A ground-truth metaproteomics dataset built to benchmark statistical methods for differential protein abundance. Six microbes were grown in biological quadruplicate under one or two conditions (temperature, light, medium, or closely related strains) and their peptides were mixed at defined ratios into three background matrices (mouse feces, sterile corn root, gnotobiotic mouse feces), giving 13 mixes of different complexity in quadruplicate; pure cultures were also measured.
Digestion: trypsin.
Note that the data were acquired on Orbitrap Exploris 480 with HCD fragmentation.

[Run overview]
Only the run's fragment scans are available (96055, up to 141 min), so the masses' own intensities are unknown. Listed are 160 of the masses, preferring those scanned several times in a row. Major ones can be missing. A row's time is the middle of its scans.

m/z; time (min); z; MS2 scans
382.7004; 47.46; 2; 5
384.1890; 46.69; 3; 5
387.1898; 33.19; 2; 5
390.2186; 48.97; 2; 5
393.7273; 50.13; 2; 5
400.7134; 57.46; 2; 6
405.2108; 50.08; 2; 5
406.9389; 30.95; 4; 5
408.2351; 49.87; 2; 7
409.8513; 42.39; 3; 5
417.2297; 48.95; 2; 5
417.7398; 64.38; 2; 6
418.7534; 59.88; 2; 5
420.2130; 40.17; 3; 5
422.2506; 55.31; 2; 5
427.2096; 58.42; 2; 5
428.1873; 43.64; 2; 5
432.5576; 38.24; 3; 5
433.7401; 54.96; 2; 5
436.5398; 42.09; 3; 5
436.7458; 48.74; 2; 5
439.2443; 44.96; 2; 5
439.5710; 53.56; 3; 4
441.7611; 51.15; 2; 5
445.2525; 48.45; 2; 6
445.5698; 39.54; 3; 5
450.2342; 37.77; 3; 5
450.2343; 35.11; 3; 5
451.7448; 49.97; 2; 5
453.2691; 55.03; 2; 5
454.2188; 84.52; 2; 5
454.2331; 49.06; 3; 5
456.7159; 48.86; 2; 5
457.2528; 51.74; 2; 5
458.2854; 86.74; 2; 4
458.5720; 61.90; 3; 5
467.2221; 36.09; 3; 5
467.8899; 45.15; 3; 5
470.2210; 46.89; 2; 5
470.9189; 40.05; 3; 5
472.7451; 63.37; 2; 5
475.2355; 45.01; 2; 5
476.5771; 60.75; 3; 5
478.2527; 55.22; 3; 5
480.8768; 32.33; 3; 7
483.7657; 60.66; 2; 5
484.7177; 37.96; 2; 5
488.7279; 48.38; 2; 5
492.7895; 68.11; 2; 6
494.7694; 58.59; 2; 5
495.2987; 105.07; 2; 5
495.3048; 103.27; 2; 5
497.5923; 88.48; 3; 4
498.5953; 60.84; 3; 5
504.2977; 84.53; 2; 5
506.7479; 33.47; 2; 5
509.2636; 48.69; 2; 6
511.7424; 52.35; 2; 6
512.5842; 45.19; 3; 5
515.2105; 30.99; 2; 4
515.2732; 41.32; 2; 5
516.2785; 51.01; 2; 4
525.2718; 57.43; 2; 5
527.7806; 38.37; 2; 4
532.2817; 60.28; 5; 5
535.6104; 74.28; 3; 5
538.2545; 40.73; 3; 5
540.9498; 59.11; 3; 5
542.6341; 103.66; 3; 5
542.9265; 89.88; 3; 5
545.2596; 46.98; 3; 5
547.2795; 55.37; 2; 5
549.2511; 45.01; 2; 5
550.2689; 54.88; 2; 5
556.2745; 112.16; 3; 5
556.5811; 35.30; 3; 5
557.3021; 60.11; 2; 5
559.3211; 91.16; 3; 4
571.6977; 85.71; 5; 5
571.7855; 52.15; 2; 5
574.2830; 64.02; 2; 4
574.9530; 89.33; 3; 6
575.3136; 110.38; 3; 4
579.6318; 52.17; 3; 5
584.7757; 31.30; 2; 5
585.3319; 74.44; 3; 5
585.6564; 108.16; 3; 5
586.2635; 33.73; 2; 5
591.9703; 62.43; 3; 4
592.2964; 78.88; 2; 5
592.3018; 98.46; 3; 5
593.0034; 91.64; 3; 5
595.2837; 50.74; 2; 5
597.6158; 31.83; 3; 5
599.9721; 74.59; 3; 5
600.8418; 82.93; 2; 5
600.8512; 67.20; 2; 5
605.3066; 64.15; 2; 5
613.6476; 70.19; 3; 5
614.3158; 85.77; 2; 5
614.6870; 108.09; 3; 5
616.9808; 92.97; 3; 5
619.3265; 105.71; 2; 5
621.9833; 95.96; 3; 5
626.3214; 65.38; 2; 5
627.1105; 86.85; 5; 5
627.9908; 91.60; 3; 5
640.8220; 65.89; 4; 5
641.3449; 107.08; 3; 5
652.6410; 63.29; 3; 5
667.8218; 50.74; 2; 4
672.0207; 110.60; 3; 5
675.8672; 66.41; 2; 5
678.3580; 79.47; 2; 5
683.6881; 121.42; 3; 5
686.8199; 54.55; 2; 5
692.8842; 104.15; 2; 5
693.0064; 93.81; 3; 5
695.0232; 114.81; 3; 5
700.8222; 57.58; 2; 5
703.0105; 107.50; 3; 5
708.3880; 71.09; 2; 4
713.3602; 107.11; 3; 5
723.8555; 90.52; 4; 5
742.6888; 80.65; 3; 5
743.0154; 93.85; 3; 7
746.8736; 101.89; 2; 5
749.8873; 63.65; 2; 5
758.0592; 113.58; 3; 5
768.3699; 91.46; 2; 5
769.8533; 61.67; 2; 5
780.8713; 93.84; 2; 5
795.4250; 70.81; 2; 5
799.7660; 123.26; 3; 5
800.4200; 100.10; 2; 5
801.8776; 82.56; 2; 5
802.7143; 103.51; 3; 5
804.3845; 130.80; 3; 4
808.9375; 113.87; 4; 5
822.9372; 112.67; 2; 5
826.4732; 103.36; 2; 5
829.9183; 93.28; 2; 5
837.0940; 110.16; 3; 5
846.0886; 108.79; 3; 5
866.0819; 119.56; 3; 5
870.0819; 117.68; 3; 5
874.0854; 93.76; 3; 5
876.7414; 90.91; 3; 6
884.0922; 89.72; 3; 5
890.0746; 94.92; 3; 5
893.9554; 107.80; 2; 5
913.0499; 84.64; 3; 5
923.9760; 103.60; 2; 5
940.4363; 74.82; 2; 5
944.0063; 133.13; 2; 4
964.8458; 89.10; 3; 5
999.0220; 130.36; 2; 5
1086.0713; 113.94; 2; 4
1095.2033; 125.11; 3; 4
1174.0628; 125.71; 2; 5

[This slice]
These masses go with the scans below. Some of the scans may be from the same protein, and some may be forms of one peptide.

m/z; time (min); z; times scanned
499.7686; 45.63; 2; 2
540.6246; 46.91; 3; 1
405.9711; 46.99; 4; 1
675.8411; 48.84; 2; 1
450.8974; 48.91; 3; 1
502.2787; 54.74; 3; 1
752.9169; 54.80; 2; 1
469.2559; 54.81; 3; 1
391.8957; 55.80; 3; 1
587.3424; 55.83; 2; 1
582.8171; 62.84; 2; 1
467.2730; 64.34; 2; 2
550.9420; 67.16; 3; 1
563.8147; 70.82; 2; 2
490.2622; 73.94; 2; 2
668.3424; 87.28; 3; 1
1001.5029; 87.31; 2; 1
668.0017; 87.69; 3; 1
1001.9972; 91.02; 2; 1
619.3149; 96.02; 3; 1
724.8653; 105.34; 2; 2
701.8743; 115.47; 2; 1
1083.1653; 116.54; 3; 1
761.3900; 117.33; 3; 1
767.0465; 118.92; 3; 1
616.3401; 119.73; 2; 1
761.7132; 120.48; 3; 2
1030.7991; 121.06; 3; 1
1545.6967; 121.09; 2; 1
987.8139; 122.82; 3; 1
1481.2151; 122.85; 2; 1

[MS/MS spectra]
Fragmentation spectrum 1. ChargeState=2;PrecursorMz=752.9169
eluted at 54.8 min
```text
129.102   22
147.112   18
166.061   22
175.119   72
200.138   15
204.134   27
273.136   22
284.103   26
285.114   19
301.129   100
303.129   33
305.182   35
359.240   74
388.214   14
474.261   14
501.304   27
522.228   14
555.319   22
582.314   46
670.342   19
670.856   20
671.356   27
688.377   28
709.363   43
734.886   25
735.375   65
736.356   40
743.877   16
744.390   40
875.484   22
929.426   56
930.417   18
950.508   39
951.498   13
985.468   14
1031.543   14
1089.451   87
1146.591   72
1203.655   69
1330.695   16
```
Interpretation: VLEGRPHIEDAIR 0.90
Peak assignments: y1 (175.119), y3 (359.240), y4 (474.261), y8 (950.508), y10++ (582.314), b5 (555.319), b9 (1031.543), b10 (1146.591), b12 (1330.695), parent-NH3++ (744.390)
Another precursor seems to contribute: YHGGTLSVTSPVTGK (2+, m/z 752.39): y1 (147.112), y2 (204.134), b2 (301.129), y3 (305.182), y5 (501.304), y9 (875.484), y13 (1203.655)

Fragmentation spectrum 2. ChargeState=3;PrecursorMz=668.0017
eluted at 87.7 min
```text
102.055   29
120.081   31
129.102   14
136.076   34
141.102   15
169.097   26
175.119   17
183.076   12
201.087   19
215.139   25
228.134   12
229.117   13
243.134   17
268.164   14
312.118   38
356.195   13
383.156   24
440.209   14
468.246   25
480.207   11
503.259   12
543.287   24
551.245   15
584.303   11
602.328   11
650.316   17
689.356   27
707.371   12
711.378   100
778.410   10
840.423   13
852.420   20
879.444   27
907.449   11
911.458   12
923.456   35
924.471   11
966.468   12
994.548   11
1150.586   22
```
Interpretation: LDLNQPNNGIAYSVEQAR 0.99
Peak assignments: y1 (175.119), y4 (503.259), y5 (602.328), y6 (689.356), y7 (852.420), y8 (923.456), b2 (229.117), b5 (584.303), b9 (966.468), b11 (1150.586), LNQ internal (356.195), immonium E (102.055), immonium Y (136.076)

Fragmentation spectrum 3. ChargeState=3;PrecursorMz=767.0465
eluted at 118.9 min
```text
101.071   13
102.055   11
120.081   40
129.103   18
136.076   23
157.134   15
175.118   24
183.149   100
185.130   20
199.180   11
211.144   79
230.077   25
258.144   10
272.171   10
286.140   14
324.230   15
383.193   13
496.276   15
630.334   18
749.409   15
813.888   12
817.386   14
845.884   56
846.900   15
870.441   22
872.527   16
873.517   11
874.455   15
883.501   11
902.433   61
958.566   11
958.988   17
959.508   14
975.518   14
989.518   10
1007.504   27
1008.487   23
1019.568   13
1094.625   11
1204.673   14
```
Interpretation: N[Deamidated]GIPILGTAPDM[Oxidation]IDLAEDRDR 0.85
Peak assignments: y1 (175.118), y7 (874.455), y14++ (817.386), y15++ (845.884), y16++ (902.433), y17++ (958.988), y18++ (1007.504), b3 (286.140), b4 (383.193), b5 (496.276), y15-CH4SO++ (813.888), b8-H2O (749.409), a3 (258.144), IPI internal (324.230), immonium E (102.055)

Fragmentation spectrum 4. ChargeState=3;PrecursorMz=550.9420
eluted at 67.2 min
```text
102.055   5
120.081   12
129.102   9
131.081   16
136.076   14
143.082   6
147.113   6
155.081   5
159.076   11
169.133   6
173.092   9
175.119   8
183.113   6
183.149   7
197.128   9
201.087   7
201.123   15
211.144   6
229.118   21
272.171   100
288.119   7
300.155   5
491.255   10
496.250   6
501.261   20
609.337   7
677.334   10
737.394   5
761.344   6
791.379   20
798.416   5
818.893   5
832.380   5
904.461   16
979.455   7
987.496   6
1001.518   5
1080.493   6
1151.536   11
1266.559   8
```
Interpretation: LDATFAAYGEKPDPR 0.90
Peak assignments: y1 (175.119), y2 (272.171), y7 (798.416), b2 (229.118), b3 (300.155), a2 (201.123), AA internal (143.082), AT-H2O internal (155.081), AT internal (173.092), DAT internal (288.119), immonium E (102.055), immonium F (120.081), immonium Y (136.076)

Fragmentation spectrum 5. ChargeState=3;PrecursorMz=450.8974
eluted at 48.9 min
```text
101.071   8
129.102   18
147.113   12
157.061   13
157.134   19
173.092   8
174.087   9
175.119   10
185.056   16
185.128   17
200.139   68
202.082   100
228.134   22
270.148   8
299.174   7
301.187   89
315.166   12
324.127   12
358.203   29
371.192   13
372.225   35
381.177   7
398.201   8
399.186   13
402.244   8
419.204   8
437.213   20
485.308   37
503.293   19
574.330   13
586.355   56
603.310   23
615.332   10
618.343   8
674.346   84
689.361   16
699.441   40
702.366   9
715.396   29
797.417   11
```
Interpretation: EHGLPQDATNLR 0.90
Peak assignments: y1 (175.119), y3 (402.244), y4 (503.293), y5 (574.330), y6 (689.361), b3 (324.127), b4 (437.213), b4-H2O (419.204), immonium Q (101.071)
Another precursor seems to contribute: SNLTIAPGK (2+, m/z 450.76): y1 (147.113), b2 (202.082), y3 (301.187), b3 (315.166), y4 (372.225), y5 (485.308), y6 (586.355), y7 (699.441)

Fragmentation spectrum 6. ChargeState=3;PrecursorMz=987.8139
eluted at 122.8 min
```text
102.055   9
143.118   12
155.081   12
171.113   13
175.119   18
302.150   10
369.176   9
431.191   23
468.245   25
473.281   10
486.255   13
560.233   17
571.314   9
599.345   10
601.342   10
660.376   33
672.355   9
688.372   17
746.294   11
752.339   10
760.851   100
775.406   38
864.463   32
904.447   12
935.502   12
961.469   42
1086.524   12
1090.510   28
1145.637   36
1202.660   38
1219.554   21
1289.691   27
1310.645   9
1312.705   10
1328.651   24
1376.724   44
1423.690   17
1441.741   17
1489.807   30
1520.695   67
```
Interpretation: GLETGLTGLDEIEIPGFEEGESSQNAIR 0.99
Peak assignments: y1 (175.119), y4 (473.281), y5 (601.342), y6 (688.372), y7 (775.406), y8 (904.447), y9 (961.469), y10 (1090.510), y11 (1219.554), y14 (1520.695), y14++ (760.851), b2 (171.113), b7 (672.355), b11 (1086.524), b13 (1328.651), b14 (1441.741), y14-NH3++ (752.339), b13-H2O (1310.645), a2 (143.118), PG internal (155.081), PGF internal (302.150), PGFE internal (431.191), PGFEE internal (560.233), immonium E (102.055)
Another precursor seems to contribute: GIESVLSSGPLAGFPM[Oxidation]LGVK (2+, m/z 988.03): b5 (486.255), y6 (660.376), y8 (864.463), y9 (935.502), y11 (1145.637), y12 (1202.660), y13 (1289.691), y14 (1376.724), y15 (1489.807)

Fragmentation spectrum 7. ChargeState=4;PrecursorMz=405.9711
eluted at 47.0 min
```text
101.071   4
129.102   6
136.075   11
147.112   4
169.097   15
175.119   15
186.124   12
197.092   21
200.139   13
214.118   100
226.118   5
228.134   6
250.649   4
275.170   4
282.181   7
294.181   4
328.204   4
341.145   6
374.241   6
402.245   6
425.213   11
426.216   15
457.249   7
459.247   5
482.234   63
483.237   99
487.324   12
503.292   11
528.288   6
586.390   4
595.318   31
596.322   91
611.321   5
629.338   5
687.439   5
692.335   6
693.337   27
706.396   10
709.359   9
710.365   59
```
Interpretation: IREHGLPQDATNLR with an M+1 precursor 0.80
Peak assignments: y1 (175.119), y3 (402.245), y4 (503.292), y11++ (611.321), b6 (706.396), b8-H2O++ (457.249), immonium Q (101.071)

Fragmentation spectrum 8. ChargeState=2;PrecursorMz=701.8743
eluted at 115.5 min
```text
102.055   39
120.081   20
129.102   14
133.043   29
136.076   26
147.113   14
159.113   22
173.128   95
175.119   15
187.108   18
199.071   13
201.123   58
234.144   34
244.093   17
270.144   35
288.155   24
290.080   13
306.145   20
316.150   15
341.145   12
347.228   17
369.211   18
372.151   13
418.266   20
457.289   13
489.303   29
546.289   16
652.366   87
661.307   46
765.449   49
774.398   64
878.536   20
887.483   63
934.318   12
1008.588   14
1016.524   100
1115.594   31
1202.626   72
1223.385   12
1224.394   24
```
Interpretation: SLSVELLDELER 0.99
Peak assignments: y1 (175.119), y4 (546.289), y6 (774.398), y7 (887.483), y8 (1016.524), y9 (1115.594), y10 (1202.626), b2 (201.123), b3 (288.155), b3-H2O (270.144), b4-H2O (369.211), a2 (173.128), SV-CO internal (159.113), SV internal (187.108), SVE internal (316.150), immonium E (102.055)
Another precursor seems to contribute: AGDQAC[Carbamidomethyl]DDTC[Carbamidomethyl]ELIYAALSK (3+, m/z 700.98): y1 (147.113), y2 (234.144), b3 (244.093), y3 (347.228), b4 (372.151), y4 (418.266), y5 (489.303), y6 (652.366), y7 (765.449), y8 (878.536), b9 (934.318), b11 (1223.385)

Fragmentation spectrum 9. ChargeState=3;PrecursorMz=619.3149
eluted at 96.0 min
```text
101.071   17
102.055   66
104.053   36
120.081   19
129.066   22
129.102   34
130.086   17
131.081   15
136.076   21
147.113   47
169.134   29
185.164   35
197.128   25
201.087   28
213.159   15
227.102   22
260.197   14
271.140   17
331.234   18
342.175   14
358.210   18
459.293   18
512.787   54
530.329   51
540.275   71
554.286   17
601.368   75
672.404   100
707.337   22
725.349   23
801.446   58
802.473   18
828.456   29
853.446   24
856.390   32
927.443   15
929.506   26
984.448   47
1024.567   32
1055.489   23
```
Interpretation: VPYYTTMAGAEAAAQAIK 0.99
Peak assignments: y1 (147.113), y2 (260.197), y3 (331.234), y4 (459.293), y5 (530.329), y6 (601.368), y7 (672.404), y8 (801.446), y10 (929.506), b2 (197.128), b6 (725.349), b7 (856.390), b9 (984.448), b10 (1055.489), y1-H2O (129.102), y1-NH3 (130.086), b6-H2O (707.337), a2 (169.134), AG internal (129.066), AE internal (201.087), AAQ internal (271.140), AAAQ internal (342.175), immonium Q (101.071), immonium E (102.055), immonium M (104.053), immonium Y (136.076)

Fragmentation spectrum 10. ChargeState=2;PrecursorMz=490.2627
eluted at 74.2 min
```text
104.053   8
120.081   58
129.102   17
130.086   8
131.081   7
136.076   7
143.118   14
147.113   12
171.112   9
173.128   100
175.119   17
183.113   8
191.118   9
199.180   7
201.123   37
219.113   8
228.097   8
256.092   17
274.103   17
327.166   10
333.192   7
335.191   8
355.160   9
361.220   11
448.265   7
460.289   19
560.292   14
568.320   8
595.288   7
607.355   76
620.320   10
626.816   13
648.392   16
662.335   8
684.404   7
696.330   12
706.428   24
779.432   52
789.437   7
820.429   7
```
Interpretation: DGTVFVSVR 0.99
Peak assignments: y1 (175.119), y3 (361.220), y4 (460.289), y5 (607.355), y6 (706.428), b3 (274.103), b3-H2O (256.092), b4-H2O (355.160), immonium F (120.081)

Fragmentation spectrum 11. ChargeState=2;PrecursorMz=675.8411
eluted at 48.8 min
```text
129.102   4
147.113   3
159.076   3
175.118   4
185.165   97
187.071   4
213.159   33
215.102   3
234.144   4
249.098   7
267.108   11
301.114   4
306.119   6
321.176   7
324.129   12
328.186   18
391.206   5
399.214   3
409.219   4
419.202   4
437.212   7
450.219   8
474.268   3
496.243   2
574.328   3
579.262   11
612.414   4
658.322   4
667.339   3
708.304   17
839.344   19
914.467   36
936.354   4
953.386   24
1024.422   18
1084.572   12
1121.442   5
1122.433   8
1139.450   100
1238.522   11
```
Same neutral mass as scan 5, at another charge and at about the same time. The peaks in common include that scan's b3, b4, y1 and y5.
Interpretation: EHGLPQDATNLR 0.99
Peak assignments: y1 (175.118), y5 (574.328), y8 (914.467), y10 (1084.572), b2 (267.108), b3 (324.129), b4 (437.212), b2-H2O (249.098), b3-H2O (306.119), b4-H2O (419.202), a4 (409.219)
Another precursor seems to contribute: LVDANMEEESSK (2+, m/z 676.30): y1 (147.113), b2 (213.159), y2 (234.144), y3 (321.176), b3 (328.186), y4 (450.219), y5 (579.262), y6 (708.304), y7 (839.344), y8 (953.386), y9 (1024.422), y10 (1139.450), y11 (1238.522)

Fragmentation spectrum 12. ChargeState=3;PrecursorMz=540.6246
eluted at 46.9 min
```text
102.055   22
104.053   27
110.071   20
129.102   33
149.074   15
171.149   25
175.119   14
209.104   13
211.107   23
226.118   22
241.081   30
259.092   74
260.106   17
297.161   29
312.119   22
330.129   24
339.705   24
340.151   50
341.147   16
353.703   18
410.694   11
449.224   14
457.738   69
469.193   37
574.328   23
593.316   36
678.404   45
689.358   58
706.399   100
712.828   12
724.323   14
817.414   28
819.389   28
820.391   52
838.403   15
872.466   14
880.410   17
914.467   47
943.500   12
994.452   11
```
Relative to scan 5, the neutral mass is about 269.18 Da heavier. Shared peaks include scan 5's y1, y5 and y6. Moved by the same mass: that scan's b3 to 593.316 (b5 here), b4 to 706.399 (b6 here).
Interpretation: IREHGLPQDATNLR 0.90
Peak assignments: y1 (175.119), y5 (574.328), y6 (689.358), y7 (817.414), y8 (914.467), y8++ (457.738), b5 (593.316), b5++ (297.161), b6 (706.399), b6++ (353.703), y8-NH3++ (449.224), a6 (678.404), PQD internal (341.147), immonium E (102.055), immonium H (110.071)

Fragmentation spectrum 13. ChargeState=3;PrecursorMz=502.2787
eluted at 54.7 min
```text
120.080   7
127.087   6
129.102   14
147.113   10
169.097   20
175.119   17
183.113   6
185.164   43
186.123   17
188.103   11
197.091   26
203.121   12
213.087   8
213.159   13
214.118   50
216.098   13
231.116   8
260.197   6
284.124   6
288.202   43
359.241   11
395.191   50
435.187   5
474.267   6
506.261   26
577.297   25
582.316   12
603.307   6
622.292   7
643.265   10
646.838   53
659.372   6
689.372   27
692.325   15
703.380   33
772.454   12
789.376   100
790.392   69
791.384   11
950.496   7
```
Same neutral mass as scan 1, at another charge and at about the same time. The peaks in common include that scan's y1, y3, y4, y8 and y10++.
Interpretation: VLEGRPHIEDAIR 0.99
Peak assignments: y1 (175.119), y2 (288.202), y3 (359.241), y4 (474.267), y5 (603.307), y8 (950.496), y10++ (582.316), y11++ (646.838), y12++ (703.380), b2 (213.159), a2 (185.164)
Another precursor seems to contribute: VNPDAPFDK (2+, m/z 501.75): y1 (147.113), b2 (214.118), y4 (506.261), y5 (577.297), y6 (692.325), y7 (789.376)

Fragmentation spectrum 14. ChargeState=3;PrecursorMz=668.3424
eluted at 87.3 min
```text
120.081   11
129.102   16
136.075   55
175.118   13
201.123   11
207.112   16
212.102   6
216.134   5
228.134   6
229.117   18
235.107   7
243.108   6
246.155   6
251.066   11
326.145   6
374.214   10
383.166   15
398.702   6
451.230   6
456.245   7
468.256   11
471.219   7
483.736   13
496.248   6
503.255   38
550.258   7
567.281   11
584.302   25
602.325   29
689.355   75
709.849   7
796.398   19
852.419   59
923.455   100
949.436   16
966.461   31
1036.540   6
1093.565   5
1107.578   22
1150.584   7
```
Interpretation: LDLNQPNNGIAYSVEQAR with an M+1 precursor 0.99
Peak assignments: y1 (175.118), y2 (246.155), y3 (374.214), y4 (503.255), y5 (602.325), y6 (689.355), y7 (852.419), y8 (923.455), y9 (1036.540), y10 (1093.565), y13++ (709.849), b2 (229.117), b4 (456.245), b5 (584.302), b9 (966.461), b11 (1150.584), b5-NH3 (567.281), b9-NH3 (949.436), a2 (201.123), AY-CO internal (207.112), PN internal (212.102), LN internal (228.134), AY internal (235.107), NQ internal (243.108), PNN internal (326.145), PNNG internal (383.166), DLNQ internal (471.219), PNNGI internal (496.248), immonium Y (136.075)

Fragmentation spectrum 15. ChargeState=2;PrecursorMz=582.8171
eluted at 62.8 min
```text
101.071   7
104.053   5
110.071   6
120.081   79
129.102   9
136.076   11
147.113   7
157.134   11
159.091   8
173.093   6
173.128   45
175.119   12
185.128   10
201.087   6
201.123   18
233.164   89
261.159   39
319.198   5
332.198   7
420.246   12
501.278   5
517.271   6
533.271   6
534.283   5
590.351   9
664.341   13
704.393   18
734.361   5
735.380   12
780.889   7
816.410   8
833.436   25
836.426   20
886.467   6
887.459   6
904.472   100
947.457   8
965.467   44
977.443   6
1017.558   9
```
Interpretation: FLAENGITATK 0.99
Peak assignments: y1 (147.113), y3 (319.198), y4 (420.246), y6 (590.351), y7 (704.393), y8 (833.436), y9 (904.472), y10 (1017.558), b2 (261.159), b3 (332.198), y1-H2O (129.102), y8-NH3 (816.410), y9-H2O (886.467), a2 (233.164), LA-CO internal (157.134), TA internal (173.093), LA internal (185.128), AE internal (201.087), immonium F (120.081)
Another precursor seems to contribute: TVETAFDQVR (2+, m/z 583.30): y1 (175.119), b2 (201.123), y4 (517.271), y5 (664.341), y6 (735.380), y7 (836.426), y8 (965.467)

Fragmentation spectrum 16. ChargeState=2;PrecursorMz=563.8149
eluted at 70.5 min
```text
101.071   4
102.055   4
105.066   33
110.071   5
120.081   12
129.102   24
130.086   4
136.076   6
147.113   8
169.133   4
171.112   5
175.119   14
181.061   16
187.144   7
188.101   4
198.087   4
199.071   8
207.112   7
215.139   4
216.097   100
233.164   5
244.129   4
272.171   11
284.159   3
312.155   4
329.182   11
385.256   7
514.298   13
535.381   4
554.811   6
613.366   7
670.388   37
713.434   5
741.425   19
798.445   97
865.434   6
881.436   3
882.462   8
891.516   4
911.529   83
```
Interpretation: SQLGAGVELPR 0.99
Peak assignments: y1 (175.119), y2 (272.171), y3 (385.256), y4 (514.298), y5 (613.366), y6 (670.388), y7 (741.425), y8 (798.445), y9 (911.529), b2 (216.097), b3 (329.182), b2-H2O (198.087), b2-NH3 (199.071), b3-NH3 (312.155), a2 (188.101), parent-H2O++ (554.811), LG internal (171.112), immonium Q (101.071), immonium E (102.055)

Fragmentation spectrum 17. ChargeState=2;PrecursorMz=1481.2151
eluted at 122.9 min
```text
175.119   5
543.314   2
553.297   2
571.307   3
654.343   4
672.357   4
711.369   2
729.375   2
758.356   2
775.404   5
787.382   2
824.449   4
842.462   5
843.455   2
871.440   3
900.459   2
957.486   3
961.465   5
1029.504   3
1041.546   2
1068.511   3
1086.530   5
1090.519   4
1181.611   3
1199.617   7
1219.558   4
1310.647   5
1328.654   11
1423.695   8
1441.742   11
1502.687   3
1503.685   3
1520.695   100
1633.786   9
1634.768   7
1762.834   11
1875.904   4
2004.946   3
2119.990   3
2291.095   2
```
The same neutral mass as scan 6, in a different charge state and at about the same time. The peaks in common include scan 6's b13, b14, y1, y7, y9, y10, y11 and y14.
Interpretation: GLETGLTGLDEIEIPGFEEGESSQNAIR 0.99
Peak assignments: y1 (175.119), y7 (775.404), y9 (961.465), y10 (1090.519), y11 (1219.558), y14 (1520.695), y15 (1633.786), y16 (1762.834), y17 (1875.904), y18 (2004.946), y19 (2119.990), b6 (571.307), b7 (672.357), b8 (729.375), b9 (842.462), b10 (957.486), b11 (1086.530), b12 (1199.617), b13 (1328.654), b14 (1441.742), y14-H2O (1502.687), y14-NH3 (1503.685), b6-H2O (553.297), b7-H2O (654.343), b8-H2O (711.369), b9-H2O (824.449), b11-H2O (1068.511), b12-H2O (1181.611), b13-H2O (1310.647), a6 (543.314)

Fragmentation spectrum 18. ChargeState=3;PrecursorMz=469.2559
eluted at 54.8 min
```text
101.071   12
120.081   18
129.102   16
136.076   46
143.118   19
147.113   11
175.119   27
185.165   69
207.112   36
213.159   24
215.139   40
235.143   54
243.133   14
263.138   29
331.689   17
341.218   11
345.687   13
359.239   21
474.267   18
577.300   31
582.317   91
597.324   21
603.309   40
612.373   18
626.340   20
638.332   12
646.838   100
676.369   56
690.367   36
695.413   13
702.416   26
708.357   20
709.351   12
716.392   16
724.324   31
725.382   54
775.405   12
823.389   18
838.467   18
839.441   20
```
Relative to scan 13, this peptide measures about 99.07 Da lighter. The peaks in common include scan 13's y1, y3, y4, y5, y10++ and y11++.
Interpretation: LEGRPHIEDAIR 0.99
Peak assignments: y1 (175.119), y3 (359.239), y4 (474.267), y5 (603.309), y6 (716.392), y10++ (582.317), y11++ (646.838), b2 (243.133), b6 (690.367), b6++ (345.687), a2 (215.139)

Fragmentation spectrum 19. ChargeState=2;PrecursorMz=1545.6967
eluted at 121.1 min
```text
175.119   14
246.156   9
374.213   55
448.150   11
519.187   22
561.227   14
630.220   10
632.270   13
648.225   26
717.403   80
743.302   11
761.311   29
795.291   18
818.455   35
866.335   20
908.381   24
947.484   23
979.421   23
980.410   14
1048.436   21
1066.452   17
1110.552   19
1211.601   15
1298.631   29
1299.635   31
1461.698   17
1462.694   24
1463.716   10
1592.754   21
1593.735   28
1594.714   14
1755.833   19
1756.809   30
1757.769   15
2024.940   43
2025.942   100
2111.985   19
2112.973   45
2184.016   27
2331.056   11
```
Interpretation: IDTC[Carbamidomethyl]AAEFASPTAYMYSTYETPFVGAAR 0.99
Peak assignments: y1 (175.119), y2 (246.156), y4 (374.213), y7 (717.403), y8 (818.455), y9 (947.484), y10 (1110.552), y11 (1211.601), y12 (1298.631), y13 (1461.698), y14 (1592.754), y18 (2024.940), y19 (2111.985), b5 (561.227), b6 (632.270), b7 (761.311), b8 (908.381), b9 (979.421), b10 (1066.452), b7-H2O (743.302), b10-H2O (1048.436), DTC[Carbamidomethyl]A internal (448.150), y12 iso1 (1299.635), y13 iso1 (1462.694), y18 iso1 (2025.942), y19 iso1 (2112.973)

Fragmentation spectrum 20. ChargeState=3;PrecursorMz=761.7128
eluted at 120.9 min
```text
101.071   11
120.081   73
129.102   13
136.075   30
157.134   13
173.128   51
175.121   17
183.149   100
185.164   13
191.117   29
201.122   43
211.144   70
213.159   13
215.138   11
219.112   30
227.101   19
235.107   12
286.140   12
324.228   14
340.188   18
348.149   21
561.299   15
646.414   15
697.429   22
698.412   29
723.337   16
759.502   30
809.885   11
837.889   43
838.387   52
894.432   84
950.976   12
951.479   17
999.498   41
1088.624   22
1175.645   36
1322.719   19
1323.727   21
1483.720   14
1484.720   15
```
Against scan 3, this peptide measures about 16.00 Da lighter. Shared peaks include scan 3's b3 and y1. Shifted by that mass, divided by the ion's charge: that scan's y15++ to 837.889, y16++ to 894.432, y17++ to 950.976, y18++ to 999.498.
Interpretation: N[Deamidated]GIPILGTAPDMIDLAEDRDR 0.85
Peak assignments: y1 (175.121), y12++ (723.337), y15++ (837.889), y16++ (894.432), y17++ (950.976), y18++ (999.498), b3 (286.140), IPI internal (324.228), y15++ iso1 (838.387), y17++ iso1 (951.479)

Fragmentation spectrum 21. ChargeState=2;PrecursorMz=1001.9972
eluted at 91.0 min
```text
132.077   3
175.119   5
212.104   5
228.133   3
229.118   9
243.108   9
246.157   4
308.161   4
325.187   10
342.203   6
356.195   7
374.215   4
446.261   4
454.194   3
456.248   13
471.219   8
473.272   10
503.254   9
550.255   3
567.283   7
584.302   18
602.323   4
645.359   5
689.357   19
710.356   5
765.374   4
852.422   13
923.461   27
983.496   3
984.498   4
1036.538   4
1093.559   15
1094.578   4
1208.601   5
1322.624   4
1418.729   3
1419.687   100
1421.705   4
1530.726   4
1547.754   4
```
Compared with scan 2, this peptide measures about 1.00 Da heavier. The peaks in common include that scan's b2, b5, y1, y4, y5, y6, y7 and y8.
Interpretation: LDLNQPNN[Deamidated]GIAYSVEQAR 0.98
Peak assignments: y1 (175.119), y2 (246.157), y3 (374.215), y4 (503.254), y5 (602.323), y6 (689.357), y7 (852.422), y8 (923.461), y9 (1036.538), y10 (1093.559), y11 (1208.601), y12 (1322.624), y13 (1419.687), y13++ (710.356), y14 (1547.754), b2 (229.118), b3 (342.203), b4 (456.248), b5 (584.302), y14-NH3 (1530.726), y14-H2O++ (765.374), b5-NH3 (567.283), PN internal (212.104), LN internal (228.133), NQ internal (243.108), LNQ internal (356.195), DLNQ internal (471.219)

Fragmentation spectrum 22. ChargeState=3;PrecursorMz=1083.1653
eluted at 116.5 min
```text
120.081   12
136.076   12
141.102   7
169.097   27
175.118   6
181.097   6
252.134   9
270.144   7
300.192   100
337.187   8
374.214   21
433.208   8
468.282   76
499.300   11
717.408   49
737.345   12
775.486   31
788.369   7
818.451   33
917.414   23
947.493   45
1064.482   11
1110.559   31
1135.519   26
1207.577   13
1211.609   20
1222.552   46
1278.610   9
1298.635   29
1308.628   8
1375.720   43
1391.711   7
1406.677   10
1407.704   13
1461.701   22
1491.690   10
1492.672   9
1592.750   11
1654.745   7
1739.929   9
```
Interpretation: RIDTC[Carbamidomethyl]AAEFASPTAYMYSTYETPFVGAAR with an M+1 precursor 0.99
Peak assignments: y1 (175.118), y4 (374.214), y7 (717.408), y8 (818.451), y9 (947.493), y10 (1110.559), y11 (1211.609), y12 (1298.635), y13 (1461.701), y14 (1592.750), b7 (788.369), b8 (917.414), b9 (1064.482), b10 (1135.519), b11 (1222.552), b14 (1491.690), b15 (1654.745), b14-H2O++ (737.345), PTA-H2O internal (252.134), PTA internal (270.144), PTAY internal (433.208), immonium F (120.081), immonium Y (136.076)

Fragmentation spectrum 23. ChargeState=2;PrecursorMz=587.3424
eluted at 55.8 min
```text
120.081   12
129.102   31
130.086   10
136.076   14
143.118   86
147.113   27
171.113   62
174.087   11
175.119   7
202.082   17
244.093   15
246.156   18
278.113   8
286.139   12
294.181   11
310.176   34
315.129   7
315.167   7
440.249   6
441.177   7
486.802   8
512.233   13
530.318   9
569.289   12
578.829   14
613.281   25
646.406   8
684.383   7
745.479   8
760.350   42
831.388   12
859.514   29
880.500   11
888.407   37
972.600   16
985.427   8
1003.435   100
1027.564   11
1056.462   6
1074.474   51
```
Interpretation: NSLNVRPVFK 0.99
Peak assignments: y1 (147.113), y2 (294.181), y5 (646.406), y6 (745.479), y7 (859.514), y8 (972.600), y8++ (486.802), y9++ (530.318), b2 (202.082), b3 (315.167), b6 (684.383), b8 (880.500), b9 (1027.564), y1-H2O (129.102), y1-NH3 (130.086), a2 (174.087), parent-NH3++ (578.829), immonium F (120.081)
Another precursor seems to contribute: VADGAFTSDYK (2+, m/z 587.27): b2 (171.113), b3 (286.139), y2 (310.176), y4 (512.233), y5 (613.281), y6 (760.350), y7 (831.388), y8 (888.407), y9 (1003.435), y10 (1074.474)

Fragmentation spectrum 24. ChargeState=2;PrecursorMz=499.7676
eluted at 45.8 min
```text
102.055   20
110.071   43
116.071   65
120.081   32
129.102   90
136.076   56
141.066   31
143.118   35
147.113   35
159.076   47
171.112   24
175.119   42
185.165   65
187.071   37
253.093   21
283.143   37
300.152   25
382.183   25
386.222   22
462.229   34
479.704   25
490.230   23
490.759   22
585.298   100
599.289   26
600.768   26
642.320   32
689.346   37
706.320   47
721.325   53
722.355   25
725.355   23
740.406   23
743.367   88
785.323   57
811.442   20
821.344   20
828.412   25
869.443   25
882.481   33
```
Interpretation: AAIGTPTPDR 0.90
Peak assignments: y1 (175.119), y5 (585.298), y7 (743.367), y7-H2O (725.355), parent-H2O++ (490.759)

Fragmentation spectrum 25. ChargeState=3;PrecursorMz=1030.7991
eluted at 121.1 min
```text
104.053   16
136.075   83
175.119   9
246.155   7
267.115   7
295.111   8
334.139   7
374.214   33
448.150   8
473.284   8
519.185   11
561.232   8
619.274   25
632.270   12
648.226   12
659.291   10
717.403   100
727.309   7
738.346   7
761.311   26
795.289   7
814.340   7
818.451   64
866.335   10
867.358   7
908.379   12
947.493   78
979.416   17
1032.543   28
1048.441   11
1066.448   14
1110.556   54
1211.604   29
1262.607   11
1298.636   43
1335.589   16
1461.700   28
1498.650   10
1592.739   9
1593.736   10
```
Same neutral mass as scan 19, at another charge and at about the same time. The peaks in common include that scan's y7, y8, y9, y10, y11, y12, y13 and y14.
Interpretation: IDTC[Carbamidomethyl]AAEFASPTAYMYSTYETPFVGAAR 0.99
Peak assignments: y1 (175.119), y2 (246.155), y4 (374.214), y5 (473.284), y7 (717.403), y8 (818.451), y9 (947.493), y10 (1110.556), y11 (1211.604), y12 (1298.636), y13 (1461.700), y14 (1592.739), b5 (561.232), b6 (632.270), b7 (761.311), b8 (908.379), b9 (979.416), b10 (1066.448), b13 (1335.589), b14 (1498.650), b10-H2O (1048.441), YM-CO internal (267.115), YM internal (295.111), DTC[Carbamidomethyl]A internal (448.150), PTAYMY internal (727.309), immonium M (104.053), immonium Y (136.075), y14 iso1 (1593.736)

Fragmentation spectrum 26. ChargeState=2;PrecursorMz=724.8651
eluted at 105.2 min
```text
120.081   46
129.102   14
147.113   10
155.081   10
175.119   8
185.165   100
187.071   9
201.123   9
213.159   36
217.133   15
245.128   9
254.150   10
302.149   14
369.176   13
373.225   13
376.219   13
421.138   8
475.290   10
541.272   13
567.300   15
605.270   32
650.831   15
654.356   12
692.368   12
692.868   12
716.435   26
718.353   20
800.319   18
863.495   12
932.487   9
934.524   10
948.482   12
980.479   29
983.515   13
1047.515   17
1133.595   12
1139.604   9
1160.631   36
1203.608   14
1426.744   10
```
Interpretation: FPGVDTLLGPEM[Oxidation]R with an M+1 precursor 0.99
Peak assignments: y1 (175.119), y5 (605.270), y6 (718.353), y8 (932.487), y9 (1047.515), y11 (1203.608), y12++ (650.831), b2 (245.128), b3 (302.149), y5-CH4SO (541.272), y6-CH4SO (654.356), y9-CH4SO (983.515), y11-CH4SO (1139.604), a2 (217.133), parent-CH4SO++ (692.368), PGV internal (254.150), PGVD internal (369.176), immonium F (120.081), parent-CH4SO++ iso1 (692.868)

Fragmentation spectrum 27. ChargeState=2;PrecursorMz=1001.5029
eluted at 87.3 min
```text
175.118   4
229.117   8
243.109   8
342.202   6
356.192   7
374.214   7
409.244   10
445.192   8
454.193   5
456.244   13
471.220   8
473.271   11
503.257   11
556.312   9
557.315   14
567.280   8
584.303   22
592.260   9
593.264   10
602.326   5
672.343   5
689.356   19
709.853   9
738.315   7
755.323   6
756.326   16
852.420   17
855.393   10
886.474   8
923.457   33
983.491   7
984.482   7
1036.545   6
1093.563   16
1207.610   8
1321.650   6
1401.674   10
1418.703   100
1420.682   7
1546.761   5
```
Same neutral mass as scan 2, in a different charge state and at about the same time. The peaks in common include scan 2's b2, b5, y1, y4, y5, y6, y7 and y8.
Interpretation: LDLNQPNNGIAYSVEQAR 0.99
Peak assignments: y1 (175.118), y3 (374.214), y4 (503.257), y5 (602.326), y6 (689.356), y7 (852.420), y8 (923.457), y9 (1036.545), y10 (1093.563), y11 (1207.610), y12 (1321.650), y13 (1418.703), y13++ (709.853), y14 (1546.761), b2 (229.117), b3 (342.202), b4 (456.244), b5 (584.303), y13-NH3 (1401.674), b5-NH3 (567.280), a5 (556.312), NQ internal (243.109), LNQ internal (356.192), DLNQ internal (471.220)

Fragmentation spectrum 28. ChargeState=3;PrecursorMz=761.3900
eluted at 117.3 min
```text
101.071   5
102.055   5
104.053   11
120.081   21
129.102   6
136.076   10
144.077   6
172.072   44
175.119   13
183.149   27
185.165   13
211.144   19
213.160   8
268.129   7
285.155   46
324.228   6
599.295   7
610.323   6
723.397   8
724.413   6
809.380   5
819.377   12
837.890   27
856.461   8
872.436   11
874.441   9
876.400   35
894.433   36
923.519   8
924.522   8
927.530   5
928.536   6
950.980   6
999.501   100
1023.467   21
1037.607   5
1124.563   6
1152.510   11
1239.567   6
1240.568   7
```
Relative to scan 20, this peptide measures about 0.97 Da lighter. Shared peaks include scan 20's y1, y15++, y16++, y17++ and y18++.
Interpretation: NGIPILGTAPDMIDLAEDRDR 0.90
Peak assignments: y1 (175.119), y7 (874.441), y14++ (809.380), y15++ (837.890), y16++ (894.433), y17++ (950.980), y18++ (999.501), b2 (172.072), b3 (285.155), b3-NH3 (268.129), a2 (144.077), IP-CO internal (183.149), IP internal (211.144), IPI internal (324.228), immonium E (102.055), immonium M (104.053)
Another precursor seems to contribute: IVTAGDLSDMQEFGGYNFYR (3+, m/z 761.68): b2 (213.160), y4 (599.295), y6 (819.377), b9 (872.436), y7 (876.400), y8 (1023.467), y9 (1152.510)

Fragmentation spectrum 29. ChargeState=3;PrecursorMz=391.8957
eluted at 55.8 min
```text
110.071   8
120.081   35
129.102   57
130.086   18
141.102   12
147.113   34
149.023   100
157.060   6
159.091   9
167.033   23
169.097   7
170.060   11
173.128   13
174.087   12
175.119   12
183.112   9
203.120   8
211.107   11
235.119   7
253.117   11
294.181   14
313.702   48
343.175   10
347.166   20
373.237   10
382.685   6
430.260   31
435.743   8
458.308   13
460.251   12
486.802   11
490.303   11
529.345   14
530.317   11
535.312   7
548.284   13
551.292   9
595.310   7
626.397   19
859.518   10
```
Same neutral mass as scan 23, in a different charge state and at about the same time. Shared peaks include that scan's y1, y2, y7, y8++ and y9++.
Interpretation: NSLNVRPVFK 0.99
Peak assignments: y1 (147.113), y2 (294.181), y4 (490.303), y6++ (373.237), y7 (859.518), y7++ (430.260), y8++ (486.802), y9++ (530.317), y1-H2O (129.102), y1-NH3 (130.086), a2 (174.087), immonium F (120.081)

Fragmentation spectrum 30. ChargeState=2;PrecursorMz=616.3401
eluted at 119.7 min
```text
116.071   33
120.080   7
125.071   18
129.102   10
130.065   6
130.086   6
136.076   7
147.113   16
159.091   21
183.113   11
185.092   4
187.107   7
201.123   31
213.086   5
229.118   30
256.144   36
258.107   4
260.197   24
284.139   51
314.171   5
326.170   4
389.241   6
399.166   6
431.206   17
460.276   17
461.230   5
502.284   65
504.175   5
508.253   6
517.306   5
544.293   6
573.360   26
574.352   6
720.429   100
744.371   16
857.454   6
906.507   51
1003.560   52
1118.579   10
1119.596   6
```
Interpretation: IDPWFIAELK 0.99
Peak assignments: y1 (147.113), y2 (260.197), y3 (389.241), y4 (460.276), y5 (573.360), y6 (720.429), y7 (906.507), y8 (1003.560), y8++ (502.284), y9 (1118.579), b2 (229.118), b3 (326.170), y1-H2O (129.102), y1-NH3 (130.086), a2 (201.123), DP-CO internal (185.092), DP internal (213.086), PW-CO internal (256.144), PW internal (284.139), IAE internal (314.171), DPW internal (399.166), PWF internal (431.206), PWFI internal (544.293), PWFIAE internal (744.371), immonium F (120.080), immonium W (159.091)

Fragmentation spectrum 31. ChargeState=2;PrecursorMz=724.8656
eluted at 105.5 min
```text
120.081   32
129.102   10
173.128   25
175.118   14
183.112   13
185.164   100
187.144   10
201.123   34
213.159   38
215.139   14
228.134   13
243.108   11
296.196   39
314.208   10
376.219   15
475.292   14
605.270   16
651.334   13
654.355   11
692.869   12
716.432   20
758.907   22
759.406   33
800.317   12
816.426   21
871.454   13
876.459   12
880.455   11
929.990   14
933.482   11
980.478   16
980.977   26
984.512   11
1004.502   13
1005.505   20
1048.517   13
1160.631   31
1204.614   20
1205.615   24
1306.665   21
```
Interpretation: FPGVDTLLGPEM[Oxidation]R with an M+1 precursor 0.40
Peak assignments: y1 (175.118), y5 (605.270), y6-CH4SO (654.355), immonium F (120.081)

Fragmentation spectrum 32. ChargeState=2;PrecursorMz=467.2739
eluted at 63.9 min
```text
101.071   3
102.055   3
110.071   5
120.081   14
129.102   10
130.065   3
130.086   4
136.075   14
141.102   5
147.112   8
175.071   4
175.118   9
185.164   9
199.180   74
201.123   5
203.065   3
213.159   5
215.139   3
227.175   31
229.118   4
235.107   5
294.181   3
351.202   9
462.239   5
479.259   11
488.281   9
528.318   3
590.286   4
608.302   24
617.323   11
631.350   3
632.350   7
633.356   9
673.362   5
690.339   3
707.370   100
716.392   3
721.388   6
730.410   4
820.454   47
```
Interpretation: ILVEQGFK 0.99
Peak assignments: y1 (147.112), y2 (294.181), y3 (351.202), y4 (479.259), y5 (608.302), y6 (707.370), y7 (820.454), b2 (227.175), y1-H2O (129.102), y1-NH3 (130.086), y5-H2O (590.286), y6-NH3 (690.339), a2 (199.180), LV-CO internal (185.164), VE-CO internal (201.123), LV internal (213.159), VE internal (229.118), immonium Q (101.071), immonium E (102.055), immonium F (120.081)

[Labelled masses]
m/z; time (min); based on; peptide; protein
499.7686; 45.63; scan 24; AAIGTPTPDR; carB
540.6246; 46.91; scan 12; IREHGLPQDATNLR; carB
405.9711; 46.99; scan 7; IREHGLPQDATNLR with an M+1 precursor (uncertain); carB, if the peptide is right
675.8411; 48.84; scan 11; EHGLPQDATNLR; carB
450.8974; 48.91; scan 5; EHGLPQDATNLR; carB
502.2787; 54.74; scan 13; VLEGRPHIEDAIR; carB
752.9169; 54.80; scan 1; VLEGRPHIEDAIR; carB
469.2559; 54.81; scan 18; LEGRPHIEDAIR; carB
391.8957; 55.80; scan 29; NSLNVRPVFK; carB
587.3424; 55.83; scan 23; NSLNVRPVFK; carB
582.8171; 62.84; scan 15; FLAENGITATK; carB
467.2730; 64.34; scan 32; ILVEQGFK; carB
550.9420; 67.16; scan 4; LDATFAAYGEKPDPR; carB
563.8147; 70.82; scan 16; SQLGAGVELPR; carB
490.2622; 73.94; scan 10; DGTVFVSVR; carB
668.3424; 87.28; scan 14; LDLNQPNNGIAYSVEQAR with an M+1 precursor; carB
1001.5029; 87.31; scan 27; LDLNQPNNGIAYSVEQAR; carB
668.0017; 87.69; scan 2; LDLNQPNNGIAYSVEQAR; carB
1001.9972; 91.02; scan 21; LDLNQPNN[Deamidated]GIAYSVEQAR; carB
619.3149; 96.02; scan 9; VPYYTTMAGAEAAAQAIK; carB
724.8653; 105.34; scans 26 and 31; FPGVDTLLGPEM[Oxidation]R with an M+1 precursor; carB
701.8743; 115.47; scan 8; SLSVELLDELER; carB
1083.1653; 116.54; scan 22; RIDTC[Carbamidomethyl]AAEFASPTAYMYSTYETPFVGAAR with an M+1 precursor; carB
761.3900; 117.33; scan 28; NGIPILGTAPDMIDLAEDRDR; carB
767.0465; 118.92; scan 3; N[Deamidated]GIPILGTAPDM[Oxidation]IDLAEDRDR; carB
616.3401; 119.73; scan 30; IDPWFIAELK; carB
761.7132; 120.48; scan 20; N[Deamidated]GIPILGTAPDMIDLAEDRDR; carB
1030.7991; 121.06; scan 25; IDTC[Carbamidomethyl]AAEFASPTAYMYSTYETPFVGAAR; carB
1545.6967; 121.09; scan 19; IDTC[Carbamidomethyl]AAEFASPTAYMYSTYETPFVGAAR; carB
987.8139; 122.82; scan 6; GLETGLTGLDEIEIPGFEEGESSQNAIR; carB
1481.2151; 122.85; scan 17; GLETGLTGLDEIEIPGFEEGESSQNAIR; carB

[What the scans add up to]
- Scans 1, 2, 3, 4, 5, 6, 8, 9, 10, 11, 12, 13, 14, 15, 16, 17, 18, 19, 20, 21, 22, 23, 24, 25, 26, 27, 28, 29, 30 and 32: 20 peptides of Carbamoyl phosphate synthase large chain (carB, Q1MDS0, Rhizobium johnstonii). These scans cover residues 454-491, 514-523, 532-545, 573-611, 721-741, 749-766, 885-896, 959-973, 990-1002, 1021-1040, 1053-1060, 1070-1080, 1084-1096 and 1128-1145 of its 1162 residues. Scans 7 and 31 may belong here too.